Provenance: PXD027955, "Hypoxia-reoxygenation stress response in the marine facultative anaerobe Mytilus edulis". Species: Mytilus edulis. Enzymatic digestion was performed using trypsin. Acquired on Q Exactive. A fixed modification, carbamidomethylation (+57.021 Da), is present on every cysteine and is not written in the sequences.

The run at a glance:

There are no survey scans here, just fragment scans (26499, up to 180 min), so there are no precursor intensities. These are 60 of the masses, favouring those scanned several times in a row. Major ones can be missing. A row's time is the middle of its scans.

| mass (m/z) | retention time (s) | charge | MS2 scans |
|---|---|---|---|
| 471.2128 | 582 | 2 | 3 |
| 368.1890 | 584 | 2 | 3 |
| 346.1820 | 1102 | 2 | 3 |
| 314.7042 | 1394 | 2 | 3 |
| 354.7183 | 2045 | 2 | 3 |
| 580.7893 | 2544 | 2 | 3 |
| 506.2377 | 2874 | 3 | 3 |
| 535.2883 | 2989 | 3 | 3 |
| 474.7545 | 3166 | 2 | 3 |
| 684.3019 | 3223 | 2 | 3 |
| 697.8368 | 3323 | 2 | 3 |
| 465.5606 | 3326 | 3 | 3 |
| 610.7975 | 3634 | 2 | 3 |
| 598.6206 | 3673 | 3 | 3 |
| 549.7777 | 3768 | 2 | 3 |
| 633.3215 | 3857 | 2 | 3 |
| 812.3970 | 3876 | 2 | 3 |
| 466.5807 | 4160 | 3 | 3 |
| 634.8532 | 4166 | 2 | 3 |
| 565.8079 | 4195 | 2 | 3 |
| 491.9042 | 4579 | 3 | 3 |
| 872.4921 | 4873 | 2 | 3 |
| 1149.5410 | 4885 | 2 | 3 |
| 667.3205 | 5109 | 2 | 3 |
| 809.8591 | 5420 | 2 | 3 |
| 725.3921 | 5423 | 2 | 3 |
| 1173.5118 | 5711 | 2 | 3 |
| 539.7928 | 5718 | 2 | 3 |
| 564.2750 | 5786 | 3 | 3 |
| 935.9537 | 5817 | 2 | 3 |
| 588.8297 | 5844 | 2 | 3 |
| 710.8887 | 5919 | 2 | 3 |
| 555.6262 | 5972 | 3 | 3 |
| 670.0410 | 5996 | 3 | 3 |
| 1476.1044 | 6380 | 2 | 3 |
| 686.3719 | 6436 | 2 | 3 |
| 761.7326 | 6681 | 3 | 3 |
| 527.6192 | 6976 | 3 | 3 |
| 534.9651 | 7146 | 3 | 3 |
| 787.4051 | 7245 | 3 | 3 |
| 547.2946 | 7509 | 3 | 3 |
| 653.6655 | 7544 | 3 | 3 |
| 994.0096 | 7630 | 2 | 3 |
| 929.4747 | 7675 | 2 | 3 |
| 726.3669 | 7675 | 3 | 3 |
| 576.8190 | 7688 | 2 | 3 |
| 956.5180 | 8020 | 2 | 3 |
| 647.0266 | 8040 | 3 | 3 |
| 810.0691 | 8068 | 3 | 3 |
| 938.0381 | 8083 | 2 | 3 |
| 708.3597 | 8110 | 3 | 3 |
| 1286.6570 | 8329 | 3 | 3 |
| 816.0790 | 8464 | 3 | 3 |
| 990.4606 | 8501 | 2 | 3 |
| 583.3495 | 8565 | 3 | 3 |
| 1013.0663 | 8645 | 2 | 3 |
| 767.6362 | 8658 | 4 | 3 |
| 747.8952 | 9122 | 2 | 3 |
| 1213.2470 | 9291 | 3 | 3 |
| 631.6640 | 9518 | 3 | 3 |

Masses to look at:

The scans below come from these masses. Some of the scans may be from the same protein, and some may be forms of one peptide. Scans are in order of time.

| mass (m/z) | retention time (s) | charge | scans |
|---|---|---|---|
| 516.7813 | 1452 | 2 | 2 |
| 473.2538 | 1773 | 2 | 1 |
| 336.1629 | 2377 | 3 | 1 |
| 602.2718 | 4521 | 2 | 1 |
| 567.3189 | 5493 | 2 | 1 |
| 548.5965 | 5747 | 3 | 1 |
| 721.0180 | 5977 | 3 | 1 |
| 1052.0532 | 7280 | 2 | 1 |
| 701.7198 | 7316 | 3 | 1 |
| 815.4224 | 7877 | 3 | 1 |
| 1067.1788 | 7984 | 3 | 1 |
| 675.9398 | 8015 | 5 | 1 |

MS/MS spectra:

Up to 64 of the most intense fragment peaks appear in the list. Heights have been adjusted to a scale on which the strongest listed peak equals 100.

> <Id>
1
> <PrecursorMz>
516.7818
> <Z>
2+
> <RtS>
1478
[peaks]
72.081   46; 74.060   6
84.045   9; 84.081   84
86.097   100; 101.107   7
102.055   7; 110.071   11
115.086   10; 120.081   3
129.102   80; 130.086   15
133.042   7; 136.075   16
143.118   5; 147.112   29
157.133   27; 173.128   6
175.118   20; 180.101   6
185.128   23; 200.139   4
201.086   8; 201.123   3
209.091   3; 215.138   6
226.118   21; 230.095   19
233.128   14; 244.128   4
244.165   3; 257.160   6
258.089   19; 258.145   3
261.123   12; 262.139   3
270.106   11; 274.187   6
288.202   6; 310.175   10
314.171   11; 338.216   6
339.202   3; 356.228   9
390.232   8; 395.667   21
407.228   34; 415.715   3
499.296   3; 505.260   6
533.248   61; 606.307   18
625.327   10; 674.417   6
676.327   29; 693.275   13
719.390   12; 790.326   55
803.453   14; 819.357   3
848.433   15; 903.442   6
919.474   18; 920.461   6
What each peak is:
- 147.112: y1 +K
- 262.139: y2 +D
- 390.232: y3 +K
- 505.260: y4 +D
- 606.307: y5 +T
- 719.390: y6 +L
- 848.433: y7 +E
- 919.474: y8 +A
- 185.128: b2 +LA
- 314.171: b3 +E
- 129.102: y1-H2O
- 130.086: y1-NH3
- 244.128: y2-H2O
- 415.715: y7-H2O(2+)
- 157.133: a2
- 74.060: T immonium
- 84.045: E-H2O immonium
- 84.081: K-NH3 immonium
- 86.097: L/I immonium
- 101.107: K immonium
- 102.055: E immonium
Proposed sequence: LAELTDKDK - 99%
Protein: Hypoxia up-regulated protein 1 (MEDL_67483, A0A8S3VM98)

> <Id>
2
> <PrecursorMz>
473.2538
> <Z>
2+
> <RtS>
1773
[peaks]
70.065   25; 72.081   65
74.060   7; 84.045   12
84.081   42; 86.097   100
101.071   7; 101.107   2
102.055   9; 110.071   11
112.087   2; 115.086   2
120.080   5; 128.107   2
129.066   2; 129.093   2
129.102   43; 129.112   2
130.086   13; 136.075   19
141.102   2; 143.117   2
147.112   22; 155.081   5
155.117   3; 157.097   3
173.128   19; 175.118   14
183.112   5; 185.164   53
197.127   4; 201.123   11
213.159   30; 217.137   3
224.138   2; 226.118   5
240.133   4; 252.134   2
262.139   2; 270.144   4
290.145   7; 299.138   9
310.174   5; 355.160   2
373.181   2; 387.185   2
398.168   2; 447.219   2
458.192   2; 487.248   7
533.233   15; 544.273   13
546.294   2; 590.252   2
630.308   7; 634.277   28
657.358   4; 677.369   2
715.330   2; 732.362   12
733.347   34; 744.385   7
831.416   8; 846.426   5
What each peak is:
- 175.118: y1 +R
- 290.145: y2 +D
- 533.233: y5 +GGE
- 634.277: y6 +T
- 733.347: y7 +V
- 846.426: y8 +L
- 213.159: b2 +VL
- 715.330: y7-H2O
- 185.164: a2
- 173.128: int. VT-CO
- 183.112: int. VT-H2O
- 201.123: int. VT
- 72.081: V immonium
- 74.060: T immonium
- 84.045: E-H2O immonium
- 86.097: L/I immonium
- 102.055: E immonium
- 112.087: R-NH3 immonium
- 129.112: R immonium
Proposed sequence: VLVTGGEDR - 95%
Protein: Katanin p80 WD40 repeat-containing subunit B1 (KATNB1, A0A8S3SFX0)

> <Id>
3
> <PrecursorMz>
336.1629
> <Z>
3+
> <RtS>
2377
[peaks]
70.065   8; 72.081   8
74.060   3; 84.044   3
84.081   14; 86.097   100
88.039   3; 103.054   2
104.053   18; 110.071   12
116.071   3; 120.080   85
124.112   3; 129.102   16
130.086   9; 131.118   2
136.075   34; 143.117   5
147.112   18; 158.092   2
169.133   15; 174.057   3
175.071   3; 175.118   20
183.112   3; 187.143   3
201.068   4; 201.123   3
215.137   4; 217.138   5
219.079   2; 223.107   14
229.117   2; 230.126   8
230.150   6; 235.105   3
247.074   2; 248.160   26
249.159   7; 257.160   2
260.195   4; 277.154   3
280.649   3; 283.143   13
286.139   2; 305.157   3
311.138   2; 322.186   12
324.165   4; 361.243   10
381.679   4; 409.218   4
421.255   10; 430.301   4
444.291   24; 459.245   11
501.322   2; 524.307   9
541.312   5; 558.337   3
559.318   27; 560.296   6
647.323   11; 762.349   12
What each peak is:
- 175.118: y1 +R
- 322.186: y2 +F
- 459.245: y3 +H
- 230.126: y3(2+)
- 560.296: y4 +T
- 280.649: y4(2+)
- 647.323: y5 +S
- 324.165: y5(2+)
- 762.349: y6 +D
- 381.679: y6(2+)
- 158.092: y1-NH3
- 305.157: y2-NH3
- 217.138: a2
- 219.079: int. MD-CO
- 247.074: int. MD
- 74.060: T immonium
- 86.097: L/I immonium
- 88.039: D immonium
- 104.053: M immonium
- 110.071: H immonium
- 120.080: F immonium
Proposed sequence: LMDSTHFR - 99%
Protein: Fibrinogen-related protein 8 (MEDL_46924, A0A8S3TV58)

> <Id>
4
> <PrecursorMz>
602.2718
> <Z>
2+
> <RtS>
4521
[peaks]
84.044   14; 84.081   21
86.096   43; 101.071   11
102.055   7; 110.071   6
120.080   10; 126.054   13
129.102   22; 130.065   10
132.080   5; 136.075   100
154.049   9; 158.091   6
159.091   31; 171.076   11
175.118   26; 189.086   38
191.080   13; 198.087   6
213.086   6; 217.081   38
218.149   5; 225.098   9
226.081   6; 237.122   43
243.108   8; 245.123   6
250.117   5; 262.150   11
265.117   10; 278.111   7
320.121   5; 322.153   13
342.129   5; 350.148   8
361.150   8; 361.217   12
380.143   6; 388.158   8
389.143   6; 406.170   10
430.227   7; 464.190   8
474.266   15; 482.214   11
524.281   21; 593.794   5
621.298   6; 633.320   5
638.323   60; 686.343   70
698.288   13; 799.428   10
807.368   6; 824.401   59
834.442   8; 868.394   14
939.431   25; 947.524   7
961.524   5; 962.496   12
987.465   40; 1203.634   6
What each peak is:
- 175.118: y1 +R
- 262.150: y2 +S
- 361.217: y3 +V
- 524.281: y4 +Y
- 638.323: y5 +N
- 824.401: y6 +W
- 987.465: y7 +Y
- 217.081: b2 +SE
- 380.143: b3 +Y
- 158.091: y1-NH3
- 245.123: y2-NH3
- 621.298: y5-NH3
- 807.368: y6-NH3
- 189.086: a2
- 250.117: int. NY-CO
- 278.111: int. NY
- 322.153: int. YW-CO
- 350.148: int. YW
- 464.190: int. YWN
- 84.044: E-H2O immonium
- 102.055: E immonium
- 136.075: Y immonium
- 159.091: W immonium
Proposed sequence: SEYWNYVSR - 99%
Protein: Protein farnesyltransferase/geranylgeranyltransferase type-1 subunit alpha (MEDL_57126, A0A8S3UN23)

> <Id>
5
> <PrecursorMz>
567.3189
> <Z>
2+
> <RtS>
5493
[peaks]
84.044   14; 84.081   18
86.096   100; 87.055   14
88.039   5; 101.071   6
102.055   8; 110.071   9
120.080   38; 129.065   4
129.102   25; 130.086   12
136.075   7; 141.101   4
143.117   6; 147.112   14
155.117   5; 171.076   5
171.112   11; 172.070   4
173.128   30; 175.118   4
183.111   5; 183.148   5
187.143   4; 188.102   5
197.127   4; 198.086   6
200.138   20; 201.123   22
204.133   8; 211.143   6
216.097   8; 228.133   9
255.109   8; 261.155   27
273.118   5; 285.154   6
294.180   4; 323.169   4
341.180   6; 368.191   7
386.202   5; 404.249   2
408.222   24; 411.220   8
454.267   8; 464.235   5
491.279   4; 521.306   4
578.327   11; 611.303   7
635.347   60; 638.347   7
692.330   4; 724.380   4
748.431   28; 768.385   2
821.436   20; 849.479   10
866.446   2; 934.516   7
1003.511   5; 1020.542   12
What each peak is:
- 147.112: y1 +K
- 204.133: y2 +G
- 261.155: y3 +G
- 408.222: y4 +F
- 521.306: y5 +L
- 578.327: y6 +G
- 635.347: y7 +G
- 748.431: y8 +L
- 849.479: y9 +T
- 1020.542: y11 +GN
- 171.112: b2 +LG
- 285.154: b3 +N
- 386.202: b4 +T
- 129.102: y1-H2O
- 130.086: y1-NH3
- 1003.511: y11-NH3
- 368.191: b4-H2O
- 143.117: a2
- 172.070: int. GN
- 188.102: int. NT-CO
- 198.086: int. NT-H2O
- 216.097: int. NT
- 228.133: int. LGG
- 255.109: int. GNT-H2O
- 273.118: int. GNT
- 84.081: K-NH3 immonium
- 86.096: L/I immonium
- 87.055: N immonium
- 120.080: F immonium
Proposed sequence: LGNTLGGLFGGK - 99%
Protein: Hypoxia up-regulated protein 1 (MEDL_67483, A0A8S3VM98)

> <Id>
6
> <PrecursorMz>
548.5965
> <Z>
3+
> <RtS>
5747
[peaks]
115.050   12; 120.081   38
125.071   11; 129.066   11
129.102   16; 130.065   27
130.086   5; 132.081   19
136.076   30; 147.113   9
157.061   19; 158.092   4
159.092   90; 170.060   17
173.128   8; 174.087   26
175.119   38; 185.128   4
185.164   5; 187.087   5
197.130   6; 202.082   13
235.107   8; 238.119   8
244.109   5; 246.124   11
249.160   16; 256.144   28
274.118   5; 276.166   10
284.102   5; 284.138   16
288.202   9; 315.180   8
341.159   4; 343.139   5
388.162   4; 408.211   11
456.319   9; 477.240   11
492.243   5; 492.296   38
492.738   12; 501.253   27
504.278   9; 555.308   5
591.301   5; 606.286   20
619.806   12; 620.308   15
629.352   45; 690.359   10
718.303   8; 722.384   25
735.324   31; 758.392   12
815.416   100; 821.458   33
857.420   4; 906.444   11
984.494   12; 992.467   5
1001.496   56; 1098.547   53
What each peak is:
- 175.119: y1 +R
- 288.202: y2 +L
- 492.296: y4 +GF
- 629.352: y5 +H
- 315.180: y5(2+)
- 758.392: y6 +E
- 815.416: y7 +G
- 408.211: y7(2+)
- 1001.496: y8 +W
- 501.253: y8(2+)
- 1098.547: y9 +P
- 202.082: b2 +NS
- 388.162: b3 +W
- 158.092: y1-NH3
- 492.243: y8-H2O(2+)
- 492.738: y8-NH3(2+)
- 591.301: y10-H2O(2+)
- 619.806: y11-H2O(2+)
- 174.087: a2
- 244.109: int. WG
- 246.124: int. SW-CO
- 256.144: int. PW-CO
- 274.118: int. SW
- 284.138: int. PW
- 341.159: int. PWG
- 120.081: F immonium
- 159.092: W immonium
- 620.308: y11-H2O(2+) M+1
Proposed sequence: NSWGTPWGEHGFLR - 99%
Protein: a variant or close relative of cathepsin X (MEDL_13750, A0A8S3R1M6)

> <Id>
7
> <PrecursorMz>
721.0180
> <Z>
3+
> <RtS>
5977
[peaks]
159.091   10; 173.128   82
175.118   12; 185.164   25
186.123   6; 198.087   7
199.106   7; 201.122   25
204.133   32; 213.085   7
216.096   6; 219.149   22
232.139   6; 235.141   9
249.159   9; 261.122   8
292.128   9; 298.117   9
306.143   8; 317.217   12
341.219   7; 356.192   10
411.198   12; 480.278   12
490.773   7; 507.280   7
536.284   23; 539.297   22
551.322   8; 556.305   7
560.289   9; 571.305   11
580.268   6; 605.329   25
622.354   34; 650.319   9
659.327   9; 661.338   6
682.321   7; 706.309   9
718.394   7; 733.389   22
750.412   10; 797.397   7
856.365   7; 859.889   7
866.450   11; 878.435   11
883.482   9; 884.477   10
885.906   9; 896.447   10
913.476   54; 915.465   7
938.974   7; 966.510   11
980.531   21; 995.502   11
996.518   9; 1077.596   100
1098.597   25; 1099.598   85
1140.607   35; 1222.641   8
What each peak is:
- 204.133: y2 +GK
- 317.217: y3 +L
- 480.278: y4 +Y
- 551.322: y5 +A
- 622.354: y6 +A
- 750.412: y7 +Q
- 913.476: y8 +Y
- 1140.607: y11 +GAV
- 201.122: b2 +SI
- 186.123: y2-H2O
- 605.329: y6-NH3
- 733.389: y7-NH3
- 896.447: y8-NH3
- 856.365: b9-NH3
- 173.128: a2
- 306.143: int. AAY
Proposed sequence: SINTDEAAAM[Oxidation]GAVYQAAYLGK picked at isotope +1 - 85%
Protein: Hypoxia up-regulated protein 1 (MEDL_67483, A0A8S3VM98)

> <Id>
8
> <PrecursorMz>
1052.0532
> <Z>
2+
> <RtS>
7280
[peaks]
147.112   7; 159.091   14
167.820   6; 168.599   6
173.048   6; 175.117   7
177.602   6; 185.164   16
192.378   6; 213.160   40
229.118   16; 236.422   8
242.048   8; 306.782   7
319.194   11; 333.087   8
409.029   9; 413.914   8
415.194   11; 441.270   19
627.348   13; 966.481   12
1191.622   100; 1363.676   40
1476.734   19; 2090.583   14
What each peak is:
- 147.112: y1 +K
- 319.194: y3 +TA
- 966.481: y8
- 1191.622: y10 +PK
- 1363.676: y12 +GD
- 1476.734: y13 +L
- 213.160: b2 +VI
- 441.270: b4 +VE
- 627.348: b5 +W
- 185.164: a2
- 229.118: int. VE
- 415.194: int. VEW
- 159.091: W immonium
Proposed sequence: VIVEWLGDPKEELEFTAK - 90%
Protein: Protein farnesyltransferase/geranylgeranyltransferase type-1 subunit alpha (MEDL_57126, A0A8S3UN23)

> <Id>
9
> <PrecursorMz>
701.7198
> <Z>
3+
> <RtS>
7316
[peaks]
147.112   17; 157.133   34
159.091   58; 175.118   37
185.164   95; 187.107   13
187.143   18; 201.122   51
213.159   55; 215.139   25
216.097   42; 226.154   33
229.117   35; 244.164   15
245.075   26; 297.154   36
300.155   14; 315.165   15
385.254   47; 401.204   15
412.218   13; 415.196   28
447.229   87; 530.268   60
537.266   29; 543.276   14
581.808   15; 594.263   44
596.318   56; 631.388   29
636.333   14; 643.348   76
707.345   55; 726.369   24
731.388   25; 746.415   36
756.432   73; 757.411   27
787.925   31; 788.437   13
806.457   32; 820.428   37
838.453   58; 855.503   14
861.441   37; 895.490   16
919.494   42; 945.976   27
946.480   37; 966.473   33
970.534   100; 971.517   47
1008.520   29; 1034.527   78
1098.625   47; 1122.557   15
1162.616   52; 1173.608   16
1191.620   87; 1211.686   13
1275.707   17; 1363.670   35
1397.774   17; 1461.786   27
What each peak is:
- 175.118: y1 +R
- 447.229: y5
- 594.263: y6 +M[Oxidation]
- 707.345: y7 +L
- 820.428: y8 +I
- 919.494: y9 +V
- 1034.527: y10 +D
- 1162.616: y11 +K
- 581.808: y11(2+)
- 1275.707: y12 +I
- 1461.786: y14 +GE
- 731.388: y14(2+)
- 787.925: y15(2+) +L
- 838.453: y16(2+) +T
- 187.107: b2 +VS
- 315.165: b3 +Q
- 530.268: y6-CH4SO
- 643.348: y7-CH4SO
- 756.432: y8-CH4SO
- 855.503: y9-CH4SO
- 1098.625: y11-CH4SO
- 1397.774: y14-CH4SO
- 806.457: y16-CH4SO(2+)
- 297.154: b3-H2O
- 216.097: int. GGT
- 300.155: int. LGE
- 401.204: int. TLGE
Proposed sequence: VSQITLGEIKDVILM[Oxidation]GGGTR - 99%
Protein: Hypoxia up-regulated protein 1 (MEDL_67483, A0A8S3VM98)

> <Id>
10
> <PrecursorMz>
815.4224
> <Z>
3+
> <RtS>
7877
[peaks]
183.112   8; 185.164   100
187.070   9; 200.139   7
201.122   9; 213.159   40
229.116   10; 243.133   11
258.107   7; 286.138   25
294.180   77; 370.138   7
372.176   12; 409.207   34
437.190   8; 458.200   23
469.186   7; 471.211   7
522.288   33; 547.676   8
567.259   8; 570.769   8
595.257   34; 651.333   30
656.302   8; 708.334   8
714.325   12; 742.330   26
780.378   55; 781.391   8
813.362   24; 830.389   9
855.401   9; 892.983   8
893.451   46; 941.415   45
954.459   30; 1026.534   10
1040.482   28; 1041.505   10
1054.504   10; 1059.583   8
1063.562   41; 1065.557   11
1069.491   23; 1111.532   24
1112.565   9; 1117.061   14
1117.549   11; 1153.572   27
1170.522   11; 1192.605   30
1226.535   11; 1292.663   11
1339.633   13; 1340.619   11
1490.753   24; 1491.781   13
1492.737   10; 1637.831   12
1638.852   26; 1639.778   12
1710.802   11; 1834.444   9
What each peak is:
- 294.180: y2 +FK
- 409.207: y3 +D
- 522.288: y4 +I
- 651.333: y5 +E
- 780.378: y6 +E
- 893.451: y7 +L
- 1063.562: y9 +GL
- 1192.605: y10 +E
- 1637.831: y14
- 213.159: b2 +VL
- 1153.572: b11
- 185.164: a2
- 183.112: int. LS-H2O
- 187.070: int. EG
- 201.122: int. LS
- 229.116: int. VE
- 243.133: int. LE
- 286.138: int. VEG
- 372.176: int. LEE
- 437.190: int. NNAH
Proposed sequence: VLSANNAHFAQVEGLLEEIDFK - 99%
Protein: Hypoxia up-regulated protein 1 (MEDL_67483, A0A8S3VM98)

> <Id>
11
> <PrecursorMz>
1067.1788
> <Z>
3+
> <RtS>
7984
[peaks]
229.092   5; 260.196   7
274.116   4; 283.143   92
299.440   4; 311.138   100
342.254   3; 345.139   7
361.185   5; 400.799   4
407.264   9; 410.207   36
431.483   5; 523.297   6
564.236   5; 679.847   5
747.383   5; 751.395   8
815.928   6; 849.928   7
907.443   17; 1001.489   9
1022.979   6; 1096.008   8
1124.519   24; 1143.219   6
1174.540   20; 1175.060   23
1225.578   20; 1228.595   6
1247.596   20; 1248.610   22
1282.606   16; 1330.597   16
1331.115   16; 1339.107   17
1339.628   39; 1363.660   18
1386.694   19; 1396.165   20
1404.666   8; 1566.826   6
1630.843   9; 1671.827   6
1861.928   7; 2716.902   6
What each peak is:
- 260.196: y2 +IK
- 407.264: y3 +F
- 751.395: y6 +TQD
- 1001.489: y8 +SY
- 849.928: y14(2+)
- 907.443: y15(2+) +D
- 1174.540: y20(2+)
- 1339.107: y23(2+) +NNT
- 311.138: b2 +YF
- 410.207: b3 +V
- 523.297: b4 +I
- 1339.628: b23(2+)
- 1330.597: b23-H2O(2+)
- 1331.115: b23-NH3(2+)
- 283.143: a2
- 229.092: int. NN
- 345.139: int. TQD
Proposed sequence: YFVINNTTGFNDDVVDREVSYTQDFIK - 90%
Protein: Protein farnesyltransferase/geranylgeranyltransferase type-1 subunit alpha (MEDL_57126, A0A8S3UN23)

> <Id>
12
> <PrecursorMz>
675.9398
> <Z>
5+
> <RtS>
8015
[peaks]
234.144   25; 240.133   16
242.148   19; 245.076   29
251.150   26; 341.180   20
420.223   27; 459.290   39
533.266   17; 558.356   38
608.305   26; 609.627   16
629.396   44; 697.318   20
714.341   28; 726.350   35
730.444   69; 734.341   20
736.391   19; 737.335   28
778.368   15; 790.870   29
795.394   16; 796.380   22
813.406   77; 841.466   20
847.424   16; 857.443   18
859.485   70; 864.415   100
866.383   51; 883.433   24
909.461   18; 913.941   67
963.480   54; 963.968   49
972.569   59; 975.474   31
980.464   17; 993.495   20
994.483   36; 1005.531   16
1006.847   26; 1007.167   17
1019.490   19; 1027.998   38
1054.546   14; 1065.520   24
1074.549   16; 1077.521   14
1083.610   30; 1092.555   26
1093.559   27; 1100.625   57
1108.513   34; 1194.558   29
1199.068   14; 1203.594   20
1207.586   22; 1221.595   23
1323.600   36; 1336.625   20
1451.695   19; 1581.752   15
What each peak is:
- 234.144: y2 +SK
- 420.223: y3 +W
- 608.305: y5 +ST
- 737.335: y6 +E
- 866.383: y7 +E
- 994.483: y8 +K
- 1065.520: y9 +A
- 533.266: y9(2+)
- 1194.558: y10 +E
- 1323.600: y11 +E
- 1451.695: y12 +K
- 726.350: y12(2+)
- 790.870: y13(2+) +E
- 864.415: y14(2+) +F
- 913.941: y15(2+) +V
- 609.627: y15(3+)
- 963.480: y16(2+) +V
- 1027.998: y17(2+) +E
- 1077.521: y18(2+) +V
- 1199.068: y20(2+) +DQ
- 1093.559: b10
- 1221.595: b11 +Q
- 1019.490: y17-NH3(2+)
- 847.424: b8-H2O
- 1203.594: b11-H2O
- 245.076: int. DE
- 251.150: int. LH
Proposed sequence: LDESGILHLDQVEVVFEKEEAKEESTWSK picked at isotope +1 - 99%
Protein: Hypoxia up-regulated protein 1 (MEDL_67483, A0A8S3VM98)

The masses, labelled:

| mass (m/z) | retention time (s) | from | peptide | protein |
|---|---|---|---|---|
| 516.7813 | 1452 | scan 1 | LAELTDKDK | Hypoxia up-regulated protein 1 (A0A8S3VM98) |
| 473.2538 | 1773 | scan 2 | VLVTGGEDR | KATNB1 |
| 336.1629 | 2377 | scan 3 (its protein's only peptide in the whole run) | LMDSTHFR | Fibrinogen-related protein 8 (A0A8S3TV58) (rests on one peptide) |
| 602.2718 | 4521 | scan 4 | SEYWNYVSR | Protein farnesyltransferase/geranylgeranyltransferase type-1 subunit alpha (A0A8S3UN23) |
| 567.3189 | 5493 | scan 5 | LGNTLGGLFGGK | Hypoxia up-regulated protein 1 (A0A8S3VM98) |
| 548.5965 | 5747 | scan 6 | NSWGTPWGEHGFLR | a variant or close relative of cathepsin X (A0A8S3R1M6) |
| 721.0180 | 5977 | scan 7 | SINTDEAAAM[Oxidation]GAVYQAAYLGK picked at isotope +1 | Hypoxia up-regulated protein 1 (A0A8S3VM98) |
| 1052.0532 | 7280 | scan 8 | VIVEWLGDPKEELEFTAK | Protein farnesyltransferase/geranylgeranyltransferase type-1 subunit alpha (A0A8S3UN23) |
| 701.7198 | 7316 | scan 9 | VSQITLGEIKDVILM[Oxidation]GGGTR | Hypoxia up-regulated protein 1 (A0A8S3VM98) |
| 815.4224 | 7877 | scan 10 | VLSANNAHFAQVEGLLEEIDFK | Hypoxia up-regulated protein 1 (A0A8S3VM98) |
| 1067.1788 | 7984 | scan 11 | YFVINNTTGFNDDVVDREVSYTQDFIK | Protein farnesyltransferase/geranylgeranyltransferase type-1 subunit alpha (A0A8S3UN23) |
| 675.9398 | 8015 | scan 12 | LDESGILHLDQVEVVFEKEEAKEESTWSK picked at isotope +1 | Hypoxia up-regulated protein 1 (A0A8S3VM98) |

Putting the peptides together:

- Scans 1, 5, 7, 9, 10 and 12: 6 peptides of Hypoxia up-regulated protein 1 (MEDL_67483, A0A8S3VM98). These scans cover residues 283-304, 333-352, 372-392, 455-495 and 628-636 of its 913 residues.
- Scans 4, 8 and 11: 3 peptides of Protein farnesyltransferase/geranylgeranyltransferase type-1 subunit alpha (MEDL_57126, A0A8S3UN23). These scans cover residues 124-141, 191-217 and 262-270 of its 290 residues.